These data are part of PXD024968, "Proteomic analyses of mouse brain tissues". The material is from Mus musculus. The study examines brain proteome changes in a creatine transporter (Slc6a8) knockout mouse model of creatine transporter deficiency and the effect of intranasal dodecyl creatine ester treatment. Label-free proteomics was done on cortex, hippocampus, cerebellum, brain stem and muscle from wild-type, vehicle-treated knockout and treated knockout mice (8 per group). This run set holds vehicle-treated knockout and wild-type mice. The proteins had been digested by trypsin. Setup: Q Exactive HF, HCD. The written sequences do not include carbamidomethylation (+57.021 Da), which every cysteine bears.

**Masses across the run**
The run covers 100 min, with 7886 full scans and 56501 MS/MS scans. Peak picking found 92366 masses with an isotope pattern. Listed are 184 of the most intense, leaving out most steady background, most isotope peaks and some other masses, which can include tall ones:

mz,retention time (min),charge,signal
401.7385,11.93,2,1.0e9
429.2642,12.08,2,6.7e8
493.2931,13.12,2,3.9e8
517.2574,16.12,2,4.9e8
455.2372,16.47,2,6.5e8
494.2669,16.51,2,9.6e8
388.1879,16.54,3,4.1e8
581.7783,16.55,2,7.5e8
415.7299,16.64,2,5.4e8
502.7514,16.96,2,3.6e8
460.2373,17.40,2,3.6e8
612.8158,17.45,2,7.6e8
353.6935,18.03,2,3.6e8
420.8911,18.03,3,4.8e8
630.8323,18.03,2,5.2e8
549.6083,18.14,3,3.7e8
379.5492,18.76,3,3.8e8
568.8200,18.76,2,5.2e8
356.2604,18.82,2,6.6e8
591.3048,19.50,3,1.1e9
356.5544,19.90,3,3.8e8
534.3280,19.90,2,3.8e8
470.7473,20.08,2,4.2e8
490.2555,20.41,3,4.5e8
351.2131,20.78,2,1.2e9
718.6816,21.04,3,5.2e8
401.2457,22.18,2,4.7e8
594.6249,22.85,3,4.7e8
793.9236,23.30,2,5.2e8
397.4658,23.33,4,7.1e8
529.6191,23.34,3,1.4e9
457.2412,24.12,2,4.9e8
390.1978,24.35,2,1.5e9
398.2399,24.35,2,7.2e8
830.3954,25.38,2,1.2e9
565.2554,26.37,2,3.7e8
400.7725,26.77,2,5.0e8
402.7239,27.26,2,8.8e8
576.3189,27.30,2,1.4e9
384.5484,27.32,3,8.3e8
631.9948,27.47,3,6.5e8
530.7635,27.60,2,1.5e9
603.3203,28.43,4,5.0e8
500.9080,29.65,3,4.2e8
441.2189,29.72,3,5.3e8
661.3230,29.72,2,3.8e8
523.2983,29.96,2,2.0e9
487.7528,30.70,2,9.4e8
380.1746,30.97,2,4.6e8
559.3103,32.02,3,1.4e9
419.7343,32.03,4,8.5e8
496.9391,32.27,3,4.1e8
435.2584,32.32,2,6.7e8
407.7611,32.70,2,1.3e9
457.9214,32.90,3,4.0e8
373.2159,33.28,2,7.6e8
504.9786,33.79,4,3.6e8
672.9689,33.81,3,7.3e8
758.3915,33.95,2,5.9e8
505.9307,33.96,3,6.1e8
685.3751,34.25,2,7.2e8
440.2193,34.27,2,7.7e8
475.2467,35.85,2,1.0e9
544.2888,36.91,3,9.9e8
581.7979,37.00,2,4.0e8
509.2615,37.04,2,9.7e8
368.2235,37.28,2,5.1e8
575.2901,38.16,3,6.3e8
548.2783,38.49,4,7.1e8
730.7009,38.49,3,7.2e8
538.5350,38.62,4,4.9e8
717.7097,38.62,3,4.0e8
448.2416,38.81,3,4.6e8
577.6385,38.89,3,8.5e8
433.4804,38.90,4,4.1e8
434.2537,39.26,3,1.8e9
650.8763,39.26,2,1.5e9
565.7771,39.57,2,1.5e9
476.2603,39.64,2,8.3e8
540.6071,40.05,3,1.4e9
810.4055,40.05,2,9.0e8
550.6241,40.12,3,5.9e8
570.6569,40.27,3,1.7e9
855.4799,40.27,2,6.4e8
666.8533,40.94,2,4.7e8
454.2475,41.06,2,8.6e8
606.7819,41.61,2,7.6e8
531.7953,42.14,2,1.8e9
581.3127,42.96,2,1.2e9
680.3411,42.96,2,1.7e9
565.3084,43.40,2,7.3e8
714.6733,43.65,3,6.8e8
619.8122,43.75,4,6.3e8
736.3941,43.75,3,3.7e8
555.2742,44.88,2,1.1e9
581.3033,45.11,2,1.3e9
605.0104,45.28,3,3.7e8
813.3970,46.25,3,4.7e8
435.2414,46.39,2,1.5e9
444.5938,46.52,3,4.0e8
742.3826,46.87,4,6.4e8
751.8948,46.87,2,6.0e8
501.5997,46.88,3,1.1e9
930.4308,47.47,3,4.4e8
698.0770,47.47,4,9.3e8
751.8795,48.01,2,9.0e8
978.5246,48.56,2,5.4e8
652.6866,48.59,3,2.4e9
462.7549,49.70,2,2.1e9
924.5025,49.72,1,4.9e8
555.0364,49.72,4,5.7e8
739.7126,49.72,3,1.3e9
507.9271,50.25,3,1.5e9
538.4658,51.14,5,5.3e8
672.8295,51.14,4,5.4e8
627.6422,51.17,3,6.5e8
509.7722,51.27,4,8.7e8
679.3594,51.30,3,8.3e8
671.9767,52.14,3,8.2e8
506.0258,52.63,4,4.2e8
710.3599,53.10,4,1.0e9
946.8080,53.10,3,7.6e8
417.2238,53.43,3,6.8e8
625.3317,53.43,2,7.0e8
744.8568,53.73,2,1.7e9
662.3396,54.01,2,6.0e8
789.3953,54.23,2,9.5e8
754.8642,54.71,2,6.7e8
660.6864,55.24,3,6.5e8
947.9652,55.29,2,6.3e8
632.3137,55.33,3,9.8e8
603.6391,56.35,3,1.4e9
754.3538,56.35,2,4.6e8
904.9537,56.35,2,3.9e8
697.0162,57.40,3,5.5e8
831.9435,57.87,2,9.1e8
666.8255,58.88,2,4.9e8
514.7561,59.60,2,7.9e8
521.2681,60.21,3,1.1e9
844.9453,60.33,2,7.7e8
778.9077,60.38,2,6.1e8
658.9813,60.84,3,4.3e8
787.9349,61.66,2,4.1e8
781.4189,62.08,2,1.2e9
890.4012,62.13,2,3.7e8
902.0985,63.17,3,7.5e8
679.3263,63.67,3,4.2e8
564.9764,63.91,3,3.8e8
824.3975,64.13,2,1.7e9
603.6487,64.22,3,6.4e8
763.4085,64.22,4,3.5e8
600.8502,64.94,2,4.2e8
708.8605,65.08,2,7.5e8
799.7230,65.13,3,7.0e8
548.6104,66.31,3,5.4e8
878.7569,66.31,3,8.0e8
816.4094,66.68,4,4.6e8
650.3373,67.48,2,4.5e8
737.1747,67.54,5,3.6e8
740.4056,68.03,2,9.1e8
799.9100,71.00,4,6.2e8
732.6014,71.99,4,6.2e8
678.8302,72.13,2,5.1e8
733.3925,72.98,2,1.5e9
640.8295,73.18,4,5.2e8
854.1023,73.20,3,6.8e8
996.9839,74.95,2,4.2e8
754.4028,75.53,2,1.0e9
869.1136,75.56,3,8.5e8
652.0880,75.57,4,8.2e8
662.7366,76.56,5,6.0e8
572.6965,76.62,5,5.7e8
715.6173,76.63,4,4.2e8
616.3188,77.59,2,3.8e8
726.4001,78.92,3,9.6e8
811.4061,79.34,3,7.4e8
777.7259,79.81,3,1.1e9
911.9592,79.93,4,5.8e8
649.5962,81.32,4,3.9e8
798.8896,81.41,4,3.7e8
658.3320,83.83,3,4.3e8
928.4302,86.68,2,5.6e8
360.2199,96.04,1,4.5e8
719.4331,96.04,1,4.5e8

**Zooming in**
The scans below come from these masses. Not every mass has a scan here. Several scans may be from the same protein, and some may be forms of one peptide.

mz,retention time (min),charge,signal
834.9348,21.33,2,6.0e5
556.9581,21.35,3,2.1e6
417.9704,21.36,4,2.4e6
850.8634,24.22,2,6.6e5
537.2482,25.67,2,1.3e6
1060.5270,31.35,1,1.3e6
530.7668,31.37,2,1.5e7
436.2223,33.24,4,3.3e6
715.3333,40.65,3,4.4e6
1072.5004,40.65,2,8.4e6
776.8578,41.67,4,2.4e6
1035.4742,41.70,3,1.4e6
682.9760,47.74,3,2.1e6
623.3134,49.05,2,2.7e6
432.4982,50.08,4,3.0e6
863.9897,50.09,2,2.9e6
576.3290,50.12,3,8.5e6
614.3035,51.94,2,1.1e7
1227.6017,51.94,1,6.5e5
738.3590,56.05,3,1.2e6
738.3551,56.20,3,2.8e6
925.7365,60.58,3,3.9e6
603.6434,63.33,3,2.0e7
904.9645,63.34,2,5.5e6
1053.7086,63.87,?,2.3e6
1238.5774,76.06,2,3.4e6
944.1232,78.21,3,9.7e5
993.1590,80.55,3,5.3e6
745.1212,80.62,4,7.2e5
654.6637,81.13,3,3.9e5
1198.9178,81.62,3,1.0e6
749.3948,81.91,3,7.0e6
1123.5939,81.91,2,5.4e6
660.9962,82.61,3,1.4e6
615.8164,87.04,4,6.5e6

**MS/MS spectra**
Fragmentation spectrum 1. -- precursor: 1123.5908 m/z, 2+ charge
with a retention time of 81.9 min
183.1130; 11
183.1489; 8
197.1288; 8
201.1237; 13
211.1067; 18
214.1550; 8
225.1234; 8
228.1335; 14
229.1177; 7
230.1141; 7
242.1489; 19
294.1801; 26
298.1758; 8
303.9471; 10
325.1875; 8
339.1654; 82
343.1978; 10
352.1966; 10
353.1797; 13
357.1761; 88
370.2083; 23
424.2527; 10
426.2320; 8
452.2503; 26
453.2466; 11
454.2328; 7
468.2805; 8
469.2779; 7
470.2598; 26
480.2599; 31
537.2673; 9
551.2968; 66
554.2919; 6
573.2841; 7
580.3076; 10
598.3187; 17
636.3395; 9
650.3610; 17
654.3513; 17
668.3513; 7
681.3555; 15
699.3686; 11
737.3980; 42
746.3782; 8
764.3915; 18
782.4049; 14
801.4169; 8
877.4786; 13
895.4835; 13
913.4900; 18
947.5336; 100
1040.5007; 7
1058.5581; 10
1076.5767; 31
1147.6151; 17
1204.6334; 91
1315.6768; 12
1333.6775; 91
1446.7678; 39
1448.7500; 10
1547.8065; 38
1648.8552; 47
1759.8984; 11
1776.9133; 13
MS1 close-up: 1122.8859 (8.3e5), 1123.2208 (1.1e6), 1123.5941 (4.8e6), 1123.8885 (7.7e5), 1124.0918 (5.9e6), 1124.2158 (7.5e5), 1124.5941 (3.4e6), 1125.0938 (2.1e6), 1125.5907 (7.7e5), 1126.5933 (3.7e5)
Interpreted peaks:
201.1237	a2
211.1067	b2-H2O
214.1550	internal QL-CO
228.1335	internal VQ
229.1177	b2
230.1141	internal QT
242.1489	internal QL
294.1801	y2
298.1758	internal PIS
325.1875	internal LQT-H2O
339.1654	b3-H2O
343.1978	internal LQT
357.1761	b3
370.2083	internal QLQ
452.2503	b4-H2O
468.2805	internal PISVA
469.2779	internal VQLQ
470.2598	b4
480.2599	y3
551.2968	y4
580.3076	b5-H2O
598.3187	b5
650.3610	y5
681.3555	b6-H2O
699.3686	b6
737.3980	y6
782.4049	b7-H2O
895.4835	b8-H2O
913.4900	b8
947.5336	y8
1058.5581	y9-H2O
1076.5767	y9
1147.6151	y10
1204.6334	y11
1315.6768	y12-H2O
1333.6775	y12
1446.7678	y13
1547.8065	y14
1648.8552	y15
1759.8984	y16-NH3
1776.9133	y16
Call: EVQLQTTIEGAEPISVAWFK
Confidence: very strong, 99%
Source protein: Titin (Ttn, A2ASS6)

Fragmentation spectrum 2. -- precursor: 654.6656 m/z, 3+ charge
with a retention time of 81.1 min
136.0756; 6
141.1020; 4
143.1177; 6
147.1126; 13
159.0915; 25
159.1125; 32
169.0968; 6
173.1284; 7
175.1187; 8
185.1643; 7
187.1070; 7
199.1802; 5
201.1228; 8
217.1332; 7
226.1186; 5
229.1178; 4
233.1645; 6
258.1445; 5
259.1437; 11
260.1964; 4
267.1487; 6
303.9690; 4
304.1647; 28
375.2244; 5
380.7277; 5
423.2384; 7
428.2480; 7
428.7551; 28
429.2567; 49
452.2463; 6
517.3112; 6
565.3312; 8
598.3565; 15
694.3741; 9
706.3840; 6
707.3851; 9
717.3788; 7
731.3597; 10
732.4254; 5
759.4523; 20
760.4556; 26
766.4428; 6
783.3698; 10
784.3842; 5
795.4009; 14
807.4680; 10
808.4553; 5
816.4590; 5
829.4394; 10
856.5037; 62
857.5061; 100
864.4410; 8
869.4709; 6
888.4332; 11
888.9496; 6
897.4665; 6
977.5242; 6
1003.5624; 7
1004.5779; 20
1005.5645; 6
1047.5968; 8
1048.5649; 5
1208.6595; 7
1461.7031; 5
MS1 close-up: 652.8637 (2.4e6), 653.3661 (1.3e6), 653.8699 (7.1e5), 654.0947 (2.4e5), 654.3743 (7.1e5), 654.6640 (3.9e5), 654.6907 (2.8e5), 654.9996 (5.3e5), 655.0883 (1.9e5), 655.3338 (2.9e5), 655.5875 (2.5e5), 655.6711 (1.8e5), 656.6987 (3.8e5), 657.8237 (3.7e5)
Interpreted peaks:
147.1126	y1
159.0915	W immonium
159.1125	a2
169.0968	b2-H2O
187.1070	b2
201.1228	y2-NH3
452.2463	y4
565.3312	y5
694.3741	y6
731.3597	y13++
795.4009	y14++
807.4680	y7
888.4332	y15++
1461.7031	y13
Call: SVWKDDTSTILELFSAK plus a sodium ion in place of a proton (+21.982 Da), site not determined
Confidence: strong, 90%
Source protein: Titin (Ttn, A2ASS6)

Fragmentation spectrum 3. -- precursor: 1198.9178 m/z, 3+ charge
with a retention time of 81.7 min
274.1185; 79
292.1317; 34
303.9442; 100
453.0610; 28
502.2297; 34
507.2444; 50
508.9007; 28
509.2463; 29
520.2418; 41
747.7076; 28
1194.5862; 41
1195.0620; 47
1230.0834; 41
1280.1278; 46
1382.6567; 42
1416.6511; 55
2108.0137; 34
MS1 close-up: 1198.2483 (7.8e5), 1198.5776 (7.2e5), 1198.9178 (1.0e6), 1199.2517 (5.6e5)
Interpreted peaks:
274.1185	b3-H2O
292.1317	b3
502.2297	b5-H2O
507.2444	y5
520.2418	b5
1194.5862	y21++
1382.6567	y12
Call: GSFIDLECIVAGSHPISIQWFKDDQEISASDK with an M+2 precursor
Confidence: weak, 55%
Close rivals: GSFIDLECIVAGSHPISIQ[+0.9840]WFKDDQEISASDK with an M+1 precursor, very weak, 5%
A deamidated peptide is hard to tell from a heavier isotope of the unmodified one.
Source protein: Titin (Ttn, A2ASS6), if the peptide is right

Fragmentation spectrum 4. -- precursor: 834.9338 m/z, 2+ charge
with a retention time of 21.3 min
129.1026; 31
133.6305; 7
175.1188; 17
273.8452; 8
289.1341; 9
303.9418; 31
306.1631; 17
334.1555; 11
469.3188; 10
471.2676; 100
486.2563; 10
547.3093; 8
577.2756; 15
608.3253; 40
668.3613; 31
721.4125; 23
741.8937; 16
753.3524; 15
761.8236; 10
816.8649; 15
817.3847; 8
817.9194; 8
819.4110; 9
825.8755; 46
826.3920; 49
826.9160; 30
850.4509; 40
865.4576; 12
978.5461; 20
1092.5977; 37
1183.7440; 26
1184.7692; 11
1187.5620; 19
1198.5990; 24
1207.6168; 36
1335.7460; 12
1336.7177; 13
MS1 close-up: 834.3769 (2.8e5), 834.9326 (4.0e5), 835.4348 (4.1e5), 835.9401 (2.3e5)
Interpreted peaks:
175.1188	y1
306.1631	a2
334.1555	b2
471.2676	y5
577.2756	b4
608.3253	y6
668.3613	y12++
721.4125	y7
741.8937	y13++
819.4110	b6
850.4509	y8
978.5461	y9
1092.5977	y10
1198.5990	b9
1207.6168	y11
Call: WFKDNKELHPGAAR
Confidence: very strong, 99%
Source protein: Titin (Ttn, A2ASS6)

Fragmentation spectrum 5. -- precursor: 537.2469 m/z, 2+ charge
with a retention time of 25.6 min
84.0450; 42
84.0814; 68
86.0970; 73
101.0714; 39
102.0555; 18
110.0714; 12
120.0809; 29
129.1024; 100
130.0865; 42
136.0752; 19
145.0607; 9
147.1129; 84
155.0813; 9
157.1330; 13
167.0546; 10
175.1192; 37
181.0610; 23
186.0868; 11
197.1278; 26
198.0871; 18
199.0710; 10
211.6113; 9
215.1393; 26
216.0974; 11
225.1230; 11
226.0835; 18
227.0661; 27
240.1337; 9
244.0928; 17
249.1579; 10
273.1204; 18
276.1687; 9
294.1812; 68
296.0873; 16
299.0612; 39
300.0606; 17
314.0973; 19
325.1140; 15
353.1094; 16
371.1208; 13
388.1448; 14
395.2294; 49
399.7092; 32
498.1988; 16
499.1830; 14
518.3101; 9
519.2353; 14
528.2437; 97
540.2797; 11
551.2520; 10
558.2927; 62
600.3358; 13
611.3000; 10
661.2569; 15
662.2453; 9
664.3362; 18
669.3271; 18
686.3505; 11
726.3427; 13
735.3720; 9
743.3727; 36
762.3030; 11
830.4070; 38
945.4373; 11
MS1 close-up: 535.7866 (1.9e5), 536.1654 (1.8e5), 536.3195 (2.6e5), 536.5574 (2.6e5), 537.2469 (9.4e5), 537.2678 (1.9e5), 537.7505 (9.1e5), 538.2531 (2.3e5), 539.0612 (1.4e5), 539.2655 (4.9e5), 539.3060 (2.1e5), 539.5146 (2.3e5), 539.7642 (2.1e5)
Interpreted peaks:
84.0450	Q-NH3 immonium
84.0814	K-NH3 immonium
101.0714	a1
120.0809	F immonium
129.1024	y1-H2O
130.0865	y1-NH3
136.0752	Y immonium
145.0607	internal SG
147.1129	y1
186.0868	internal GQ
216.0974	a2
226.0835	b2-H2O
227.0661	b2-NH3
244.0928	b2
273.1204	internal SGQ
276.1687	y2-H2O
294.1812	y2
314.0973	b3-NH3
371.1208	b4-NH3
388.1448	b4
395.2294	y3
498.1988	b5-H2O
499.1830	b5-NH3
528.2437	precursor-H2O++
540.2797	y4-H2O
558.2927	y4
661.2569	b6-H2O
662.2453	b6-NH3
669.3271	y5-NH3
686.3505	y5
726.3427	y6-NH3
743.3727	y6
762.3030	b7-H2O
830.4070	y7
945.4373	y8
Call: QDSGQYTFK
Confidence: very strong, 99%
Source protein: Titin (Ttn, A2ASS6)

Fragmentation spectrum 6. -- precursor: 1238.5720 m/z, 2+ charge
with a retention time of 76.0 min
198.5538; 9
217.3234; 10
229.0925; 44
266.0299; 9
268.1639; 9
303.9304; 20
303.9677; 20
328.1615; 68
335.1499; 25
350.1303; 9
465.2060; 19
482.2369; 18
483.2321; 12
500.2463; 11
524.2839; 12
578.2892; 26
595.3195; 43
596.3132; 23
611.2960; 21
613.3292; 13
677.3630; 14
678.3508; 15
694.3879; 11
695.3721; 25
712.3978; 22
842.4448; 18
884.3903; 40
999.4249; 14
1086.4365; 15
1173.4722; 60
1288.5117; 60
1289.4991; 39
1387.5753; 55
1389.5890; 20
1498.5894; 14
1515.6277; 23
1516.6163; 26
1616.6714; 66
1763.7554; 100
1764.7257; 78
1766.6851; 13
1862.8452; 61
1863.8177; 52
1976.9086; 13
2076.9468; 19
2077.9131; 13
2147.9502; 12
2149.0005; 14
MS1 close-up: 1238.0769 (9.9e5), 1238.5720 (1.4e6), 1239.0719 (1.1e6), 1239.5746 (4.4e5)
Interpreted peaks:
229.0925	b2
328.1615	b3
335.1499	y2
482.2369	b5-H2O
500.2463	b5
595.3195	b6-H2O
611.2960	y4
613.3292	b6
694.3879	b7-H2O
695.3721	b7-NH3
712.3978	b7
842.4448	b8-NH3
884.3903	y7
999.4249	y8
1086.4365	y9
1173.4722	y10
1288.5117	y11
1387.5753	y12
1498.5894	y13-NH3
1515.6277	y13
1616.6714	y14
1763.7554	y15
1862.8452	y16
2076.9468	y18
Call: NNVATLVFTQVDSSDSGEYICR with an M+1 precursor
Confidence: strong, 90%
Source protein: Titin (Ttn, A2ASS6)

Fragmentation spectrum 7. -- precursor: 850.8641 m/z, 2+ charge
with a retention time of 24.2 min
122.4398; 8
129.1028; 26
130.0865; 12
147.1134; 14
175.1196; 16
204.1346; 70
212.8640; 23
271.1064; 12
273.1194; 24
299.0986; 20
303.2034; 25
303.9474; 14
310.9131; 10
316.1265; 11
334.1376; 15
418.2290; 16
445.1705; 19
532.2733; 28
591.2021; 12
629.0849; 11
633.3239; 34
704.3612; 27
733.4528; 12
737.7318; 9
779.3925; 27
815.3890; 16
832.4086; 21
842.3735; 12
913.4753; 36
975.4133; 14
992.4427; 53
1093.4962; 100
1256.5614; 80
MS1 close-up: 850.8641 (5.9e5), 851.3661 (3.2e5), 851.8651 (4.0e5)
Interpreted peaks:
129.1028	y1-H2O
130.0865	y1-NH3
147.1134	y1
204.1346	y2
273.1194	internal SGQ
299.0986	b4-H2O
303.2034	y3
418.2290	y4
445.1705	b5
532.2733	y5
591.2021	b6-NH3
633.3239	y6
704.3612	y7
815.3890	y8-NH3
832.4086	y8
975.4133	y9-NH3
992.4427	y9
1093.4962	y10
1256.5614	y11
Call: GDSGQYTCQATNDVGK
Confidence: very strong, 99%
Source protein: Titin (Ttn, A2ASS6)

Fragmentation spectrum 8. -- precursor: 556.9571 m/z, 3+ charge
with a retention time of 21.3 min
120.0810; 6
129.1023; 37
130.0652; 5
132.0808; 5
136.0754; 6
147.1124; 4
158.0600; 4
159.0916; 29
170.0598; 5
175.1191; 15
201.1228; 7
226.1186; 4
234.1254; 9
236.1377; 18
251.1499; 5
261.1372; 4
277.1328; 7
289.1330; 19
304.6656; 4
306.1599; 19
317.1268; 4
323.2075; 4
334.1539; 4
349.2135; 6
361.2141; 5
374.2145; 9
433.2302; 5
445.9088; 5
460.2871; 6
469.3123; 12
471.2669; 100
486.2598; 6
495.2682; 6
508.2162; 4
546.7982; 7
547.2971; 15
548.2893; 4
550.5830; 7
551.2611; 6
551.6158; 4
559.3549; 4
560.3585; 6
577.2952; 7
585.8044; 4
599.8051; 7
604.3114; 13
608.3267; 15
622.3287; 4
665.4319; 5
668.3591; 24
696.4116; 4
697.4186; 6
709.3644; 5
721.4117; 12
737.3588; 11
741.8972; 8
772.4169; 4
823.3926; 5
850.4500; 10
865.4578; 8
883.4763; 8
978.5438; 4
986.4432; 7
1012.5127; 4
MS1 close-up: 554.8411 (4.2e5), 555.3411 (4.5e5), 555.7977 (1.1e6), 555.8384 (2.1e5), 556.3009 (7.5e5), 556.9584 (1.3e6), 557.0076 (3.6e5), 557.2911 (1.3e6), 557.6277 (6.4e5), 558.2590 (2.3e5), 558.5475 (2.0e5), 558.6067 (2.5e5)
Same neutral mass as scan 4, at another charge and at about the same time. The peaks in common include scan 4's y1, y5, y6, y7, y8, y9, y12++ and y13++.
Interpreted peaks:
120.0810	F immonium
159.0916	W immonium
175.1191	y1
226.1186	internal PGA
236.1377	y5++
251.1499	internal LH
304.6656	y6++
306.1599	a2
334.1539	b2
361.2141	y7++
374.2145	y4
445.9088	y12+++
471.2669	y5
546.7982	y10++
599.8051	b9++
604.3114	y11++
608.3267	y6
668.3591	y12++
721.4117	y7
741.8972	y13++
850.4500	y8
978.5438	y9
Call: WFKDNKELHPGAAR
Confidence: very strong, 99%
Source protein: Titin (Ttn, A2ASS6)

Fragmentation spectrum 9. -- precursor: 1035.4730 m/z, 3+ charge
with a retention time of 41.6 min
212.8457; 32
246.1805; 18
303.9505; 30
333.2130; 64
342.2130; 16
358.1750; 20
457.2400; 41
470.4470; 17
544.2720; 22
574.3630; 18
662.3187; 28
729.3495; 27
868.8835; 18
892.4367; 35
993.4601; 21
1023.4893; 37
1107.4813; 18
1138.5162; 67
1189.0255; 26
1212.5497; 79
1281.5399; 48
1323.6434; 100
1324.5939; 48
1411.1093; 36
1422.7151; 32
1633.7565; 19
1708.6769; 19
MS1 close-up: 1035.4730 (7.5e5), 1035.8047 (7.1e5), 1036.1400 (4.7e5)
Interpreted peaks:
246.1805	y2
333.2130	y3
342.2130	b4
457.2400	b5
544.2720	b6
574.3630	y5
662.3187	y12++
729.3495	b8
993.4601	b10
1023.4893	y9
1138.5162	y10
1281.5399	b12
1323.6434	y12
1324.5939	y24++
1422.7151	y13
1633.7565	y15-H2O
Call: VGKGDSGQYTCQATNDVGKDMCSAQLSVK
Confidence: strong, 90%
Source protein: Titin (Ttn, A2ASS6)

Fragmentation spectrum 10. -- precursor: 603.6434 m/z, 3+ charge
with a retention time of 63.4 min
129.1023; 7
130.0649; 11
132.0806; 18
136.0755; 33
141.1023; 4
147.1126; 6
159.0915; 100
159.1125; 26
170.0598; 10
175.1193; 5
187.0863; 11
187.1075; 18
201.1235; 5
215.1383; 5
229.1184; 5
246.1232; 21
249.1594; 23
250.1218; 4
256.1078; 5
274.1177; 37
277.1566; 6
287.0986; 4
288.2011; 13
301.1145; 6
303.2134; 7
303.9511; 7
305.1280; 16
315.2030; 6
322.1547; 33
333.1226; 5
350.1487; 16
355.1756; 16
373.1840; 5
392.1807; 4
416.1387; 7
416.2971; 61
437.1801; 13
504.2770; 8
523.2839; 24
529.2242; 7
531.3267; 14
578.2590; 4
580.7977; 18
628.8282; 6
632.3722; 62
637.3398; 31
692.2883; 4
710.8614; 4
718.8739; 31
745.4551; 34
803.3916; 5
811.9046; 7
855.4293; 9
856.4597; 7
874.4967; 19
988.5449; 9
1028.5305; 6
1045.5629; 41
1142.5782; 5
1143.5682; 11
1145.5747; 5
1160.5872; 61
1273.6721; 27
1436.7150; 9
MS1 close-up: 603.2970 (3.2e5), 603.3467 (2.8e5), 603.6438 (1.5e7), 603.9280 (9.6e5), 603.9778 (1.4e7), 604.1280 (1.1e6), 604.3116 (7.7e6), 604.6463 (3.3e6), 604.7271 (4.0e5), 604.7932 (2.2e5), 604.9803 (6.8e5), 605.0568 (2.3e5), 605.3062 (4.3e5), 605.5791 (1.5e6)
Interpreted peaks:
129.1023	y1-H2O
136.0755	Y immonium
147.1126	y1
159.0915	W immonium
159.1125	a2
187.1075	b2
201.1235	internal LD-CO
215.1383	internal IT
229.1184	internal LD
246.1232	internal SW-CO
249.1594	internal YL-CO
256.1078	internal SW-H2O
274.1177	internal SW
277.1566	internal YL
287.0986	internal DGN
301.1145	internal GNE
303.2134	y2
322.1547	internal WY-CO
350.1487	internal WY
355.1756	b3-H2O
373.1840	b3
392.1807	internal YLD
416.1387	internal DGNE
416.2971	y3
437.1801	internal SWY
523.2839	y9++
531.3267	y4
578.2590	internal WYLD
580.7977	y10++
628.8282	y11-NH3++
632.3722	y5
637.3398	y11++
718.8739	y12++
745.4551	y6
803.3916	y13-NH3++
811.9046	y13++
855.4293	y14++
874.4967	y7
988.5449	y8
1028.5305	y9-NH3
1045.5629	y9
1142.5782	y10-H2O
1143.5682	y10-NH3
1160.5872	y10
1273.6721	y11
Call: VSWYLDGNEITDLRK
Confidence: very strong, 99%
Source protein: Titin (Ttn, A2ASS6)

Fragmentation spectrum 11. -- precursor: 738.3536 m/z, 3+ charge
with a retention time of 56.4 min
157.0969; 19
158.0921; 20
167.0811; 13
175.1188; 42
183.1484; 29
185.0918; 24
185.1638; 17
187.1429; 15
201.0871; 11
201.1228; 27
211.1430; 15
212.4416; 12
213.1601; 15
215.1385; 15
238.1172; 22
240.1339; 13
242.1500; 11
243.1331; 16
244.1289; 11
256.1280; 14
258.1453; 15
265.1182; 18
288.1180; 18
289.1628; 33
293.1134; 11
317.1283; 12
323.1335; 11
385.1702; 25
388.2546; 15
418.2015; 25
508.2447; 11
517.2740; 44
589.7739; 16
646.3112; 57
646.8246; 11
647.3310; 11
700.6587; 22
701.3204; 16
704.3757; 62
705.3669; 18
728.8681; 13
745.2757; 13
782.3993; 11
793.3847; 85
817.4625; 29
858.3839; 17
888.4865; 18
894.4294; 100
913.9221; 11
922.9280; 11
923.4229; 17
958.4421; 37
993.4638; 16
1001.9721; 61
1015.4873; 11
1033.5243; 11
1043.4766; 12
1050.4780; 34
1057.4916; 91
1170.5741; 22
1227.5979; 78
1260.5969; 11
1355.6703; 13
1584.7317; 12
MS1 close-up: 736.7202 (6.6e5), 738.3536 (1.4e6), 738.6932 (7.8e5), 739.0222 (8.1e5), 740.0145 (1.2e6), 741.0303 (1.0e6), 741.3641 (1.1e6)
Interpreted peaks:
157.0969	internal PS-CO
158.0921	y1-NH3
167.0811	internal PS-H2O
175.1188	y1
183.1484	a2
185.0918	internal PS
201.0871	internal AE
211.1430	b2
238.1172	internal PSA-H2O
244.1289	internal DK
256.1280	internal PSA
265.1182	internal YT
288.1180	internal SAE
289.1628	y2
385.1702	internal PSAE
418.2015	y3
517.2740	y4
646.3112	y5
700.6587	y18+++
793.3847	y6
894.4294	y7
913.9221	y15-H2O++
922.9280	y15++
923.4229	y15++ isotope
958.4421	y16++
993.4638	y17-NH3++
1001.9721	y17++
1015.4873	a10
1043.4766	b10
1050.4780	y18++
1057.4916	y8
1170.5741	y9
1227.5979	y10
1355.6703	y11
Call: IPSAEMNDKGLYTFEVENR
Confidence: very strong, 99%
Source protein: Titin (Ttn, A2ASS6)

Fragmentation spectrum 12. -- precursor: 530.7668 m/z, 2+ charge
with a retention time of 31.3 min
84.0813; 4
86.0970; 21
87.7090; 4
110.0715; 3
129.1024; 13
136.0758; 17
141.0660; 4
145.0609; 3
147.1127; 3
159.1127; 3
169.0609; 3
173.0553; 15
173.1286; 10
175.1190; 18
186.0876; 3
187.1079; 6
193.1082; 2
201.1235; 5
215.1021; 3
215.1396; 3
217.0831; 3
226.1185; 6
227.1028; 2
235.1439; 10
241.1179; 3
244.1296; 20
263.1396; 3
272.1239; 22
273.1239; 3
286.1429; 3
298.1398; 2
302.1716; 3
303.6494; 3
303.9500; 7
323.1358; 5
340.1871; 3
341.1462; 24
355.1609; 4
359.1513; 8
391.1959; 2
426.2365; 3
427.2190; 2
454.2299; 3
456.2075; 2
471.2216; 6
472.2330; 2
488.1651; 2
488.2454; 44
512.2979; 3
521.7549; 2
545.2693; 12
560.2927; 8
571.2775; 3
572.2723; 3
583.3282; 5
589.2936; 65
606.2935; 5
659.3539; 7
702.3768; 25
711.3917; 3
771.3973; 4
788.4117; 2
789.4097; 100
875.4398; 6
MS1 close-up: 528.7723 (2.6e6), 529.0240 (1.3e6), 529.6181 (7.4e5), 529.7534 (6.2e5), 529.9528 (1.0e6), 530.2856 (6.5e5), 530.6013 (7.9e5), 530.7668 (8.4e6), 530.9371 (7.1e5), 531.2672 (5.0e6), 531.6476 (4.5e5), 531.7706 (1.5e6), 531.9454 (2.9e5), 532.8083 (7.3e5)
Interpreted peaks:
86.0970	L/I immonium
145.0609	a2
159.1127	internal VS-CO
173.0553	b2
173.1286	internal SI-CO
175.1190	y1
187.1079	internal VS
201.1235	internal SI
215.1396	internal IT
217.0831	internal SE
244.1296	a3
272.1239	b3
286.1429	y5-H2O++
302.1716	internal SIT
341.1462	b4-H2O
359.1513	b4
391.1959	y3
454.2299	b5-H2O
471.2216	y4-NH3
488.2454	y4
571.2775	y5-H2O
572.2723	y5-NH3
589.2936	y5
702.3768	y6
771.3973	y7-H2O
789.4097	y7
Call: DGVSITPSER
Confidence: very strong, 99%
Source protein: Titin (Ttn, A2ASS6)

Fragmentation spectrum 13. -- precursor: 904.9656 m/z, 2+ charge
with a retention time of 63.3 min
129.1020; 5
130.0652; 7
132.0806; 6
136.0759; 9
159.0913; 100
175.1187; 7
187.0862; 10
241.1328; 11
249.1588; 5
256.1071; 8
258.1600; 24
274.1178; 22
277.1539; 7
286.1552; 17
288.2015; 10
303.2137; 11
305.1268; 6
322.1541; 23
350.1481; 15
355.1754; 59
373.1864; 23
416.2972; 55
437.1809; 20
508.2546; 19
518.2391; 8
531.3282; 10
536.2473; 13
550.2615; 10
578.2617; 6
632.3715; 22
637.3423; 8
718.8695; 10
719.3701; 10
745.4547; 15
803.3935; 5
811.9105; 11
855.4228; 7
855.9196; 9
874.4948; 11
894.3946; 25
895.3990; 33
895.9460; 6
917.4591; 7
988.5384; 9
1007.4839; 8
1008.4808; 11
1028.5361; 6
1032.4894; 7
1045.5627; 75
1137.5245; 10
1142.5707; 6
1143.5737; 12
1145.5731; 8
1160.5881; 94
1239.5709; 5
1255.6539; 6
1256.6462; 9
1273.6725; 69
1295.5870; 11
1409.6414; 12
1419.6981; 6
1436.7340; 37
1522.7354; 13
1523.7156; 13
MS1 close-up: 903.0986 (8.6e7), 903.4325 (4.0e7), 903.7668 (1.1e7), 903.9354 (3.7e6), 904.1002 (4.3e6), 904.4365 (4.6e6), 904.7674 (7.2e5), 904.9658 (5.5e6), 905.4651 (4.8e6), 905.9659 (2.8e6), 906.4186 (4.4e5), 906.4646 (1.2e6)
Same neutral mass as scan 10, in a different charge state and at about the same time. The peaks in common include that scan's y8, y9, y10, y11, y11++, y12++, y13++ and y14++.
Interpreted peaks:
129.1020	y1-H2O
136.0759	Y immonium
159.0913	W immonium
249.1588	internal YL-CO
256.1071	internal SW-H2O
274.1178	internal SW
277.1539	internal YL
303.2137	y2
322.1541	internal WY-CO
350.1481	internal WY
355.1754	b3-H2O
373.1864	b3
416.2972	y3
437.1809	internal SWY
508.2546	a4
518.2391	b4-H2O
531.3282	y4
536.2473	b4
550.2615	internal SWYL
578.2617	internal WYLD
632.3715	y5
637.3423	y11++
718.8695	y12++
719.3701	y12++ isotope
745.4547	y6
803.3935	y13-NH3++
811.9105	y13++
855.4228	y14++
855.9196	y14++ isotope
874.4948	y7
988.5384	y8
1028.5361	y9-NH3
1045.5627	y9
1142.5707	y10-H2O
1160.5881	y10
1255.6539	y11-H2O
1256.6462	y11-NH3
1273.6725	y11
1419.6981	y12-NH3
1436.7340	y12
Call: VSWYLDGNEITDLRK
Confidence: very strong, 99%
Source protein: Titin (Ttn, A2ASS6)

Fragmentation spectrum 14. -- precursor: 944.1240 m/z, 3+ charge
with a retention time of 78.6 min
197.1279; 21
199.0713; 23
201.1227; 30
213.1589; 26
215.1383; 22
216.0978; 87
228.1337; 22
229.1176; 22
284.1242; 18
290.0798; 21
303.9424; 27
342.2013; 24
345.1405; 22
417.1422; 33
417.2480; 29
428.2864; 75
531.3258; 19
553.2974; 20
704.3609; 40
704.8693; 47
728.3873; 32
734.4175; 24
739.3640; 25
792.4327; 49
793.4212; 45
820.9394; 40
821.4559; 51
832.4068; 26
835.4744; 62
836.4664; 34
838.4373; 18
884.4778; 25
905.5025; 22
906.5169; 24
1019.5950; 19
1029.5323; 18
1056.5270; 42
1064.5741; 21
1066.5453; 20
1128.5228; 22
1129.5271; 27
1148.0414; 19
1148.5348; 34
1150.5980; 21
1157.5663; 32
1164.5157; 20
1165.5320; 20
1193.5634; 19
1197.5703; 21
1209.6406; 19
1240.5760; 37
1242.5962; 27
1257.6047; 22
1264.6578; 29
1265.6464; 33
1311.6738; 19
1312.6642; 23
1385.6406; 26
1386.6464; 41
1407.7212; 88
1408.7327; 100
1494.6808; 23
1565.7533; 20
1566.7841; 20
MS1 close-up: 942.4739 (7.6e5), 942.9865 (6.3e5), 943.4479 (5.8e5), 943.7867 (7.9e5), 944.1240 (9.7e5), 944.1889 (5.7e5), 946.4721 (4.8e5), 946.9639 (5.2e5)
Interpreted peaks:
199.0713	b2-NH3
216.0978	b2
345.1405	b3
553.2974	y4
704.3609	y11++
739.3640	y5
838.4373	y6
1066.5453	y8
1407.7212	y11
1408.7327	y11 isotope
Call: NTEVSLECELSGTPPFEVVWYKDK with an M+3 precursor
Confidence: strong, 90%
Source protein: Titin (Ttn, A2ASS6)

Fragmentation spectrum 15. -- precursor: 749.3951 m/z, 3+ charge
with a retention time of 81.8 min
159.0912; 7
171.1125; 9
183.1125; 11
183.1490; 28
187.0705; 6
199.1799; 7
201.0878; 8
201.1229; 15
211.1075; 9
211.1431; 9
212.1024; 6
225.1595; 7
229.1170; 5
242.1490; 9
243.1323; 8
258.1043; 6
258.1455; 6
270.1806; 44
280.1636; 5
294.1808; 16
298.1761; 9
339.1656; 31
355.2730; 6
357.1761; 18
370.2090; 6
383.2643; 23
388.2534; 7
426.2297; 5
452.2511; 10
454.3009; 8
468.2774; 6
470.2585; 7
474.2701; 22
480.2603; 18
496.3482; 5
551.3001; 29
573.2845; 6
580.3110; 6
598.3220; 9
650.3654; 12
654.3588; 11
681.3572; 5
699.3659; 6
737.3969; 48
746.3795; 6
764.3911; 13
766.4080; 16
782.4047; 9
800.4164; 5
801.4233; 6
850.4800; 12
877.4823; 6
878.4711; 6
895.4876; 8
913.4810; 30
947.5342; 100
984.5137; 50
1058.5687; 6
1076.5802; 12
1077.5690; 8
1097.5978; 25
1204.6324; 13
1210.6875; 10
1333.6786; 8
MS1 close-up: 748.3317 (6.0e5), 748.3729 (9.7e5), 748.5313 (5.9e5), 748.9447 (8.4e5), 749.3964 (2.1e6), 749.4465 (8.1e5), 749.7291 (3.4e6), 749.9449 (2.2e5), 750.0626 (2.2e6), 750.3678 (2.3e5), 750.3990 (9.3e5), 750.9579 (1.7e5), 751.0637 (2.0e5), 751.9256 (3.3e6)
Same neutral mass as scan 1, at another charge and at about the same time. Shared peaks include scan 1's y3, y4, y5, y6, y8, y9, y11 and y12.
Interpreted peaks:
159.0912	W immonium
171.1125	internal VA
183.1490	internal PI-CO
187.0705	internal EG
201.0878	internal AE
201.1229	a2
211.1075	b2-H2O
211.1431	internal PI
229.1170	b2
242.1490	internal QL
243.1323	internal IE
258.1455	internal SVA
280.1636	internal PIS-H2O
294.1808	y2
298.1761	internal PIS
339.1656	b3-H2O
357.1761	b3
370.2090	internal QLQ
452.2511	b4-H2O
468.2774	internal PISVA
470.2585	b4
474.2701	y8++
480.2603	y3
551.3001	y4
580.3110	b5-H2O
598.3220	b5
650.3654	y5
654.3588	internal PISVAW
681.3572	b6-H2O
699.3659	b6
737.3969	y6
782.4047	b7-H2O
800.4164	b7
850.4800	y7
895.4876	b8-H2O
947.5342	y8
1058.5687	y9-H2O
1076.5802	y9
1204.6324	y11
1333.6786	y12
Call: EVQLQTTIEGAEPISVAWFK
Confidence: very strong, 99%
Source protein: Titin (Ttn, A2ASS6)

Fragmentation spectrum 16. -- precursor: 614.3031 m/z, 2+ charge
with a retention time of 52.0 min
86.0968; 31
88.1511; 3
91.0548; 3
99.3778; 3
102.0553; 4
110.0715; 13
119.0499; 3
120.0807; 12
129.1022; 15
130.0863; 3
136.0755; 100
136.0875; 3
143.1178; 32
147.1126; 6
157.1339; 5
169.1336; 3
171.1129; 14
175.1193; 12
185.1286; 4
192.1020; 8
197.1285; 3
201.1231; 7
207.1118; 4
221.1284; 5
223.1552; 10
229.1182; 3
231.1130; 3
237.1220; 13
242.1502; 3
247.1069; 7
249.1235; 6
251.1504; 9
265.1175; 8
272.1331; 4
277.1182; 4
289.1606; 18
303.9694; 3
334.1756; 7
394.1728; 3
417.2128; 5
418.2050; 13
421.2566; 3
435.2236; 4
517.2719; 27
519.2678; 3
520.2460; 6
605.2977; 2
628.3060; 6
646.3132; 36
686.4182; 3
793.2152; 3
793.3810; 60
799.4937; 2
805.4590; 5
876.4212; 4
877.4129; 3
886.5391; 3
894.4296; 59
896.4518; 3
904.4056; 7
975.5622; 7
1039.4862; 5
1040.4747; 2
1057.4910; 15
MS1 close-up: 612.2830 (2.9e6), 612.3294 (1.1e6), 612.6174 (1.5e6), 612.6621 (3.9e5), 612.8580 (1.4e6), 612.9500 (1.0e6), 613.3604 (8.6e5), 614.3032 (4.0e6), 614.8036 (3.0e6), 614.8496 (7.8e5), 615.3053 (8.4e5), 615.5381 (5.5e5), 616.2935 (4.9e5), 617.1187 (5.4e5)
Relative to scan 11, this peptide measures about 985.45 Da lighter. Shared peaks include scan 11's y1, y2, y3, y4, y5, y6, y7 and y8.
Interpreted peaks:
86.0968	L/I immonium
102.0553	E immonium
120.0807	F immonium
136.0755	Y immonium
143.1178	a2
171.1129	b2
175.1193	y1
201.1231	internal EV-CO
221.1284	internal TF-CO
229.1182	internal EV
231.1130	internal TF-H2O
237.1220	internal YT-CO
247.1069	internal YT-H2O
249.1235	internal TF
265.1175	internal YT
272.1331	y2-NH3
277.1182	internal FE
289.1606	y2
334.1756	b3
417.2128	b4-H2O
418.2050	y3
435.2236	b4
517.2719	y4
520.2460	y8-H2O++
605.2977	precursor-H2O++
628.3060	y5-H2O
646.3132	y5
793.3810	y6
876.4212	y7-H2O
877.4129	y7-NH3
894.4296	y7
1039.4862	y8-H2O
1040.4747	y8-NH3
1057.4910	y8
Call: GLYTFEVENR
Confidence: very strong, 99%
Source protein: Titin (Ttn, A2ASS6)

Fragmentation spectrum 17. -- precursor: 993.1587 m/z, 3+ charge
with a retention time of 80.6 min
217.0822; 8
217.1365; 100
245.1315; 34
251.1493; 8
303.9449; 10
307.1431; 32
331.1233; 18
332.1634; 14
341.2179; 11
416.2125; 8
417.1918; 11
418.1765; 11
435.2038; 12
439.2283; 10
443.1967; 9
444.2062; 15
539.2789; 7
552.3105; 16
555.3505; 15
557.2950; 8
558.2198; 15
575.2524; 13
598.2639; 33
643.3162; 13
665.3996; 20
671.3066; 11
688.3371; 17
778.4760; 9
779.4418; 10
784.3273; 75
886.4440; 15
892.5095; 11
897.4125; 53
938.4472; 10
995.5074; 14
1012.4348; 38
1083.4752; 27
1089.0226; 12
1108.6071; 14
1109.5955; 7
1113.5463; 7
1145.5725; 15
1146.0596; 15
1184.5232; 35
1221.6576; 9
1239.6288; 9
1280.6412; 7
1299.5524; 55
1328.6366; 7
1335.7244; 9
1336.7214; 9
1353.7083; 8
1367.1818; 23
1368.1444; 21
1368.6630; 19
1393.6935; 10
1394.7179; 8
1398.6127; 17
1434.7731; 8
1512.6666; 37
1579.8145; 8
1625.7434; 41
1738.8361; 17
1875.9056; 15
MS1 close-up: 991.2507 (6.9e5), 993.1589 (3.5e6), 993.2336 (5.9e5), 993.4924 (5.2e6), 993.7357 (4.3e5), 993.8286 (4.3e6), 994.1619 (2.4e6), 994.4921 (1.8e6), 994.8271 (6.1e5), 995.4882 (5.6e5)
Interpreted peaks:
217.0822	internal SE
217.1365	a2
245.1315	b2
251.1493	internal IH
307.1431	y2
331.1233	internal SEN
332.1634	b3
341.2179	internal NLL
417.1918	y3-H2O
418.1765	y3-NH3
435.2038	y3
439.2283	internal TSIH
443.1967	b4-H2O
444.2062	internal SENL
558.2198	b5-NH3
575.2524	b5
598.2639	y4
671.3066	b6-NH3
688.3371	b6
784.3273	y6
897.4125	y7
938.4472	y16++
1012.4348	y8
1083.4752	y9
1089.0226	y19++
1145.5725	y20++
1184.5232	y10
1239.6288	b11
1299.5524	y11
1367.1818	y24++
1398.6127	y12
1512.6666	y13
1625.7434	y14
1738.8361	y15
1875.9056	y16
Call: IMSENLLTSIHILNVDTADIGEYQCK
Confidence: very strong, 99%
Source protein: Titin (Ttn, A2ASS6)

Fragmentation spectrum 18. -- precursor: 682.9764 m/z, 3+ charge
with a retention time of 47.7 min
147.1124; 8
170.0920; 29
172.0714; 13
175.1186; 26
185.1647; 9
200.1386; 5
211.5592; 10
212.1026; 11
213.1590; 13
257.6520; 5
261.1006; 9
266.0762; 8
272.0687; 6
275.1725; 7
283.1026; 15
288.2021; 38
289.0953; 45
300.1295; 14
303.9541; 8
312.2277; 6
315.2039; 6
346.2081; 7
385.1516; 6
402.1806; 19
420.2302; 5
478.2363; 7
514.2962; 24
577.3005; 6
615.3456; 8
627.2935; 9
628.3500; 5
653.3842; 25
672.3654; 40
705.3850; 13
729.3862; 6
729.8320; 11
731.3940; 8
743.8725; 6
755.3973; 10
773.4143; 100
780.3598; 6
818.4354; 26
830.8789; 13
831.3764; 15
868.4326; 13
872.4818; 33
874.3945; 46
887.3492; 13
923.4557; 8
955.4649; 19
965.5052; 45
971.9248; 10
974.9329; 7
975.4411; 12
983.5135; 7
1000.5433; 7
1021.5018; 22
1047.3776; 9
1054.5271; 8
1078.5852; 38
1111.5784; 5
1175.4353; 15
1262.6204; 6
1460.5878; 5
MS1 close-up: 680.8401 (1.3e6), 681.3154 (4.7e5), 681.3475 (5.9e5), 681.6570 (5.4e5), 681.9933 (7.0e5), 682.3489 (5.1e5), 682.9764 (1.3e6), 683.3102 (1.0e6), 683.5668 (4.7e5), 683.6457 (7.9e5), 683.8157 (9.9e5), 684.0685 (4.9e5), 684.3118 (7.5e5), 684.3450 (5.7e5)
Interpreted peaks:
172.0714	b2
175.1186	y1
257.6520	y4++
261.1006	internal CQ-CO
283.1026	b3-NH3
288.2021	y2
289.0953	internal CQ
300.1295	b3
514.2962	y4
615.3456	y5
672.3654	y6
729.8320	y12++
755.3973	y7-H2O
773.4143	y7
780.3598	y13++
830.8789	y14++
831.3764	y14++ isotope
872.4818	y8
874.3945	y15++
887.3492	b8
983.5135	y9-NH3
1000.5433	y9
1047.3776	b9
1175.4353	b10
Call: NGQSTTFECQVTGTPEIR, carrying a sodium ion in place of a proton (+21.982 Da) at an undetermined site
Confidence: strong, 90%
Source protein: Titin (Ttn, A2ASS6)

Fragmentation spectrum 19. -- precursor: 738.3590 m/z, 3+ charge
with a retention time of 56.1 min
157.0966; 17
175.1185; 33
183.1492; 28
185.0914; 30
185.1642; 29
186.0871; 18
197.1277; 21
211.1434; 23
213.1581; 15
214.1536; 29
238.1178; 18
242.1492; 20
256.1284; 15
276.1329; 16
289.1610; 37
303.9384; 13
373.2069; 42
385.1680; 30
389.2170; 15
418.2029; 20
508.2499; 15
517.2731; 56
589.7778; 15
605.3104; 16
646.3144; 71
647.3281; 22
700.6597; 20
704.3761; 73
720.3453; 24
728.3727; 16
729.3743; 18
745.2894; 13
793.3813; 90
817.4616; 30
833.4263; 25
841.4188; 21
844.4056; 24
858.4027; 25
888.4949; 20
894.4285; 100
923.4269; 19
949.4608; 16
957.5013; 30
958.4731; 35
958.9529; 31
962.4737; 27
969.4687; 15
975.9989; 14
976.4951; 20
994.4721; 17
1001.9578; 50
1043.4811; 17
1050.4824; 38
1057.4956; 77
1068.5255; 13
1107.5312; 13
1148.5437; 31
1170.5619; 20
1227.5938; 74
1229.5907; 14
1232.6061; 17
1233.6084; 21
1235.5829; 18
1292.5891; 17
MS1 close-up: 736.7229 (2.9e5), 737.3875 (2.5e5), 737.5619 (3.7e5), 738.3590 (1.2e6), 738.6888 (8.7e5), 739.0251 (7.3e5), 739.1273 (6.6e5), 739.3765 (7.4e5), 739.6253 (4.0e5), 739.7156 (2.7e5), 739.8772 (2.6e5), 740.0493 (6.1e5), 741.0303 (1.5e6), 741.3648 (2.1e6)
Same precursor as scan 11 and at about the same time. Recurring here: scan 11's y5, y6, y7, y8, y10, y17++, y18++ and y18+++.
Interpreted peaks:
157.0966	internal PS-CO
175.1185	y1
183.1492	a2
185.0914	internal PS
211.1434	b2
238.1178	internal PSA-H2O
256.1284	internal PSA
289.1610	y2
385.1680	internal PSAE
418.2029	y3
517.2731	y4
646.3144	y5
700.6597	y18+++
793.3813	y6
858.4027	y14++
894.4285	y7
1001.9578	y17++
1043.4811	b10
1050.4824	y18++
1057.4956	y8
1227.5938	y10
Call: IPSAEMNDKGLYTFEVENR
Confidence: very strong, 99%
Source protein: Titin (Ttn, A2ASS6)

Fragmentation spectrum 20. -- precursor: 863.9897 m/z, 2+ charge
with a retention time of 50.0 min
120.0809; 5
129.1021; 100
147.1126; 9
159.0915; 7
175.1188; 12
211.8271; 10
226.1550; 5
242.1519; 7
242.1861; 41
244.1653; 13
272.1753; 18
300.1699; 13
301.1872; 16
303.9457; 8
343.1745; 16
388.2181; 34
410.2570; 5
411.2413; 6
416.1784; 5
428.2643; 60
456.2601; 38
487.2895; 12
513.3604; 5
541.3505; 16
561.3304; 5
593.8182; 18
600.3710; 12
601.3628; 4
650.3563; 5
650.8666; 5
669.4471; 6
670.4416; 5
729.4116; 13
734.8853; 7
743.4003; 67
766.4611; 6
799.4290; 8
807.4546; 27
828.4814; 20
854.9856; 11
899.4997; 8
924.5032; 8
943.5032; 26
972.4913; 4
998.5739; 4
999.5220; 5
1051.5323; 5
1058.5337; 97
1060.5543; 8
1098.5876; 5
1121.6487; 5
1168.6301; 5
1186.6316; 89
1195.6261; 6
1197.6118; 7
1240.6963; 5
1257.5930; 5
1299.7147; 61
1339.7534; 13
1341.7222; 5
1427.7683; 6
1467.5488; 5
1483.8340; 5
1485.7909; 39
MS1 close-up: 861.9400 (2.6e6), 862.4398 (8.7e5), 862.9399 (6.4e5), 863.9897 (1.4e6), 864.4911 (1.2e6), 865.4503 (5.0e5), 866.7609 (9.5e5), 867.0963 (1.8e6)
Interpreted peaks:
129.1021	y1-H2O
147.1126	y1
159.0915	W immonium
226.1550	y2-H2O
242.1861	b2
244.1653	y2
272.1753	internal WL-CO
300.1699	internal WL
301.1872	y3
388.2181	y4
410.2570	b3-H2O
411.2413	b3-NH3
428.2643	b3
487.2895	y5
541.3505	b4
593.8182	y11++
600.3710	y6
650.3563	y12++
669.4471	b5
729.4116	y7
734.8853	y13-NH3++
743.4003	y13++
766.4611	b6-H2O
807.4546	y14++
828.4814	y8
854.9856	precursor-H2O++
899.4997	b7
943.5032	y9
998.5739	b8
1058.5337	y10
1168.6301	y11-H2O
1186.6316	y11
1240.6963	b10
1299.7147	y12
1339.7534	b11
1485.7909	y13
Call: IKWLKDDVELVSGPK
Confidence: very strong, 99%
Source protein: Titin (Ttn, A2ASS6)

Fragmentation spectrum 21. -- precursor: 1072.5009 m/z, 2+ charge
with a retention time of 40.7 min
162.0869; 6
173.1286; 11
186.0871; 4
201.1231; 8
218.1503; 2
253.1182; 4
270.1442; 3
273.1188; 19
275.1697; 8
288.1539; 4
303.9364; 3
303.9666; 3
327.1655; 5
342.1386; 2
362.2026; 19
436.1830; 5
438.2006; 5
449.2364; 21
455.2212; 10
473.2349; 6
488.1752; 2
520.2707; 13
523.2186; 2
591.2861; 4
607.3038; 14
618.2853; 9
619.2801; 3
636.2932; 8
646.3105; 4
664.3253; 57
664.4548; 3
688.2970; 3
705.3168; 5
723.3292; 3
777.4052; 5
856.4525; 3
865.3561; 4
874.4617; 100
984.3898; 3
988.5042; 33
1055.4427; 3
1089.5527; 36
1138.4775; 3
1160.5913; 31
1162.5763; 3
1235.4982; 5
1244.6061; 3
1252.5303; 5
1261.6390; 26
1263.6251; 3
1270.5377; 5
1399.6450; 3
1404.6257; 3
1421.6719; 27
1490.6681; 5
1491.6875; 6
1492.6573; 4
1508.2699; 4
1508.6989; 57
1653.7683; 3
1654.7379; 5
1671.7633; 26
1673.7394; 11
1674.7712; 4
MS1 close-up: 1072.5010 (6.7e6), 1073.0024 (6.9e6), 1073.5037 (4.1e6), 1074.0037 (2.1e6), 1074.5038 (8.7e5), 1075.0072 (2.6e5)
Interpreted peaks:
173.1286	a2
186.0871	internal GQ
201.1231	b2
218.1503	y2
270.1442	b3-H2O
273.1188	internal SGQ
275.1697	y3
288.1539	b3
327.1655	b4-H2O
362.2026	y4
436.1830	internal SGQY
449.2364	y5
455.2212	b5-H2O
473.2349	b5
520.2707	y6
607.3038	y7
618.2853	b6-H2O
619.2801	b6-NH3
636.2932	b6
646.3105	y8-H2O
664.3253	y8
705.3168	b7-H2O
723.3292	b7
777.4052	y9
856.4525	y10-H2O
865.3561	b8-H2O
874.4617	y10
988.5042	y11
1055.4427	b10
1089.5527	y12
1138.4775	b11-H2O
1160.5913	y13
1244.6061	y14-NH3
1252.5303	b12-H2O
1261.6390	y14
1270.5377	b12
1404.6257	y15-NH3
1421.6719	y15
1491.6875	y16-NH3
1508.6989	y16
1653.7683	y17-H2O
1654.7379	y17-NH3
1671.7633	y17
Call: SLSGQYSCTATNPIGSASSGAK
Confidence: very strong, 99%
Source protein: Titin (Ttn, A2ASS6)

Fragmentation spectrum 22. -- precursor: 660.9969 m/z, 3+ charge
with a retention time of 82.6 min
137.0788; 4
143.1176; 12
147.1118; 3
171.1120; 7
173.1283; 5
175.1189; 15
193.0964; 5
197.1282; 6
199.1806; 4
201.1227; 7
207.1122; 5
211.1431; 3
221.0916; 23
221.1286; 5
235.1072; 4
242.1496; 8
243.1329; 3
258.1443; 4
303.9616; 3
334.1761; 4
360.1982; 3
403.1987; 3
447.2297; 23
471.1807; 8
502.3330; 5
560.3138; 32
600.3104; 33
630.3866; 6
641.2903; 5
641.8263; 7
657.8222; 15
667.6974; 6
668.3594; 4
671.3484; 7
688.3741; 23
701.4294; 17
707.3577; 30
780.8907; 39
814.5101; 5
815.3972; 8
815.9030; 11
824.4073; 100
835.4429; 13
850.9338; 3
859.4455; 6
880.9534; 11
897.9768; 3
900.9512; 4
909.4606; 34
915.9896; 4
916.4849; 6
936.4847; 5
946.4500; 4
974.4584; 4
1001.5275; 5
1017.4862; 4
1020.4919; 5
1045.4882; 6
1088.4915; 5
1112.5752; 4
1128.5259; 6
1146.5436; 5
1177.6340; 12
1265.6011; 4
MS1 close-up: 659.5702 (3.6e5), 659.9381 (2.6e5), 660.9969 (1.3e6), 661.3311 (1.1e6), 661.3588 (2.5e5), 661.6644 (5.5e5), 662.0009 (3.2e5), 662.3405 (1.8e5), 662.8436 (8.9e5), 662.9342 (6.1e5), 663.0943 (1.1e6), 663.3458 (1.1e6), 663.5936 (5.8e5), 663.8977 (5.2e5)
Interpreted peaks:
143.1176	internal GI-CO
171.1120	internal GI
173.1283	internal IS-CO
175.1189	y1
193.0964	a2
201.1227	internal IS
207.1122	internal SF-CO
221.0916	b2
235.1072	internal SF
242.1496	internal QI
258.1443	internal GIS
334.1761	b3
360.1982	y3
403.1987	b4-H2O
447.2297	y4
471.1807	internal SFVD[+21.9819]
560.3138	y5
657.8222	y12++
671.3484	y6-NH3
688.3741	y6
707.3577	y13++
780.8907	y14++
815.3972	y15-H2O++
815.9030	y15-H2O++ isotope
824.4073	y15++
835.4429	y7
880.9534	y16++
900.9512	y17-NH3++
909.4606	y17++
936.4847	y8
974.4584	b9
1045.4882	b10
1128.5259	b11-H2O
1146.5436	b11
1177.6340	y11
Call: YGISFVDGLATFQISNAR plus a sodium ion in place of a proton (+21.982 Da), site not determined
Confidence: strong, 90%
Source protein: Titin (Ttn, A2ASS6)

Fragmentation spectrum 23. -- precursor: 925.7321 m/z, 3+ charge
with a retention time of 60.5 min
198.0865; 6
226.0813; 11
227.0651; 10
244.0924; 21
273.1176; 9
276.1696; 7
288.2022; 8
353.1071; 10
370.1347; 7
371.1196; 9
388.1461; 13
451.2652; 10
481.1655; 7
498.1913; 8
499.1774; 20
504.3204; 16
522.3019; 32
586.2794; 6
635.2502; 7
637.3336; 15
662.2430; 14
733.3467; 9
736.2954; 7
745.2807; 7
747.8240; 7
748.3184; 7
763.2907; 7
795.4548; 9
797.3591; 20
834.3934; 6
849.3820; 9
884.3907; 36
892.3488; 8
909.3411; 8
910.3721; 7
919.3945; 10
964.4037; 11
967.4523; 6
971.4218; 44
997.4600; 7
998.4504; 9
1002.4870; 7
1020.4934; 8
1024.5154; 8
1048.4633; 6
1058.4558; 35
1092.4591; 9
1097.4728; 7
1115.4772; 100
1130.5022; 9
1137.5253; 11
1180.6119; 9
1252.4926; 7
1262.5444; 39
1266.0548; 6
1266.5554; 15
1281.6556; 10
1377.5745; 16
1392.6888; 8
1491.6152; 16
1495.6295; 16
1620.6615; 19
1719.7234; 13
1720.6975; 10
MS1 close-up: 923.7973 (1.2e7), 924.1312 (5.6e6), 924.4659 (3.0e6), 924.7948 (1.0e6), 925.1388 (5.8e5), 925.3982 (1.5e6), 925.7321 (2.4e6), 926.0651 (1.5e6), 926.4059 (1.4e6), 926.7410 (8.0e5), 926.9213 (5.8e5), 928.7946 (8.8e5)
Interpreted peaks:
226.0813	b2-H2O
227.0651	b2-NH3
244.0924	b2
273.1176	internal SGQ
276.1696	internal FK
288.2022	y2
370.1347	b4-H2O
371.1196	b4-NH3
388.1461	b4
451.2652	y3
498.1913	b5-H2O
499.1774	b5-NH3
522.3019	y4
637.3336	y5
662.2430	b6-NH3
747.8240	b13-H2O++
748.3184	b13-NH3++
763.2907	b7-NH3
797.3591	y6
884.3907	y7
919.3945	precursor-H2O+++
971.4218	y8
1048.4633	y18++
1058.4558	y9
1097.4728	y10-H2O
1115.4772	y10
1137.5253	b10-NH3
1262.5444	y11
1266.0548	y22++
1266.5554	b11-NH3
1377.5745	y12
1491.6152	y13
1495.6295	b13-NH3
1620.6615	y14
1719.7234	y15
Call: QDSGQYTFKVENDFGSSSCDAYLR with an M+1 precursor
Confidence: moderate, 80%
Source protein: Titin (Ttn, A2ASS6), if the peptide is right

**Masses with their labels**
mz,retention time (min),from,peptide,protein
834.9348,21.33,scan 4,WFKDNKELHPGAAR,Ttn
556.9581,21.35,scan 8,WFKDNKELHPGAAR,Ttn
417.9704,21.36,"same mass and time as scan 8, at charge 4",WFKDNKELHPGAAR,Ttn
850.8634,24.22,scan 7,GDSGQYTCQATNDVGK,Ttn
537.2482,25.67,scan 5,QDSGQYTFK,Ttn
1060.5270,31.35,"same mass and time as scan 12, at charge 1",DGVSITPSER,Ttn
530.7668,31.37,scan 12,DGVSITPSER,Ttn
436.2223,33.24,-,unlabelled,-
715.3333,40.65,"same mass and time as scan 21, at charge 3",SLSGQYSCTATNPIGSASSGAK,Ttn
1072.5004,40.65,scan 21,SLSGQYSCTATNPIGSASSGAK,Ttn
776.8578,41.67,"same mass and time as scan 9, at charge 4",VGKGDSGQYTCQATNDVGKDMCSAQLSVK,Ttn
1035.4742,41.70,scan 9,VGKGDSGQYTCQATNDVGKDMCSAQLSVK,Ttn
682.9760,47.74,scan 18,NGQSTTFECQVTGTPEIR with a sodium ion in place of a proton (+21.982 Da); the site is not settled,Ttn
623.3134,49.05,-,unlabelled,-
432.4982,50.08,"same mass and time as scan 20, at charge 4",IKWLKDDVELVSGPK,Ttn
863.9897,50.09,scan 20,IKWLKDDVELVSGPK,Ttn
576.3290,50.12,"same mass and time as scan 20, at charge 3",IKWLKDDVELVSGPK,Ttn
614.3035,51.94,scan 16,GLYTFEVENR,Ttn
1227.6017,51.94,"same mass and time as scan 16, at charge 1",GLYTFEVENR,Ttn
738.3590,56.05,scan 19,IPSAEMNDKGLYTFEVENR,Ttn
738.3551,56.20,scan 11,IPSAEMNDKGLYTFEVENR,Ttn
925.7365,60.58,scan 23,QDSGQYTFKVENDFGSSSCDAYLR with an M+1 precursor (uncertain),"Ttn, if the peptide is right"
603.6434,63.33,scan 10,VSWYLDGNEITDLRK,Ttn
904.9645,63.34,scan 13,VSWYLDGNEITDLRK,Ttn
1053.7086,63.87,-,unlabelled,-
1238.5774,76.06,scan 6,NNVATLVFTQVDSSDSGEYICR with an M+1 precursor,Ttn
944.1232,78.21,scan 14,NTEVSLECELSGTPPFEVVWYKDK with an M+3 precursor,Ttn
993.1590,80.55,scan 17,IMSENLLTSIHILNVDTADIGEYQCK,Ttn
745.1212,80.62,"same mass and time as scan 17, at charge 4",IMSENLLTSIHILNVDTADIGEYQCK,Ttn
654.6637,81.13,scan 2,SVWKDDTSTILELFSAK + a sodium ion in place of a proton (+21.982 Da) (site open),Ttn
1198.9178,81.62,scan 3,GSFIDLECIVAGSHPISIQWFKDDQEISASDK with an M+2 precursor (uncertain),"Ttn, if the peptide is right"
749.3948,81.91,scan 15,EVQLQTTIEGAEPISVAWFK,Ttn
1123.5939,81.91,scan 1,EVQLQTTIEGAEPISVAWFK,Ttn
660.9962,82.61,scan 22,YGISFVDGLATFQISNAR with a sodium ion in place of a proton (+21.982 Da); the site is not settled,Ttn
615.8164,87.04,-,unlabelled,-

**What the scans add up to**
- Scans 1, 2, 4, 5, 6, 7, 8, 9, 10, 11, 12, 13, 14, 15, 16, 17, 18, 19, 20, 21 and 22: 17 peptides of Titin (Ttn, A2ASS6). These scans cover residues 5689-5719, 5763-5813, 6094-6102, 6249-6263, 6419-6442, 6910-6919, 7221-7249, 7592-7610, 8335-8360, 8396-8415, 8901-8922 and 9010-9031 of its 35213 residues. Scans 3 and 23 may belong here too.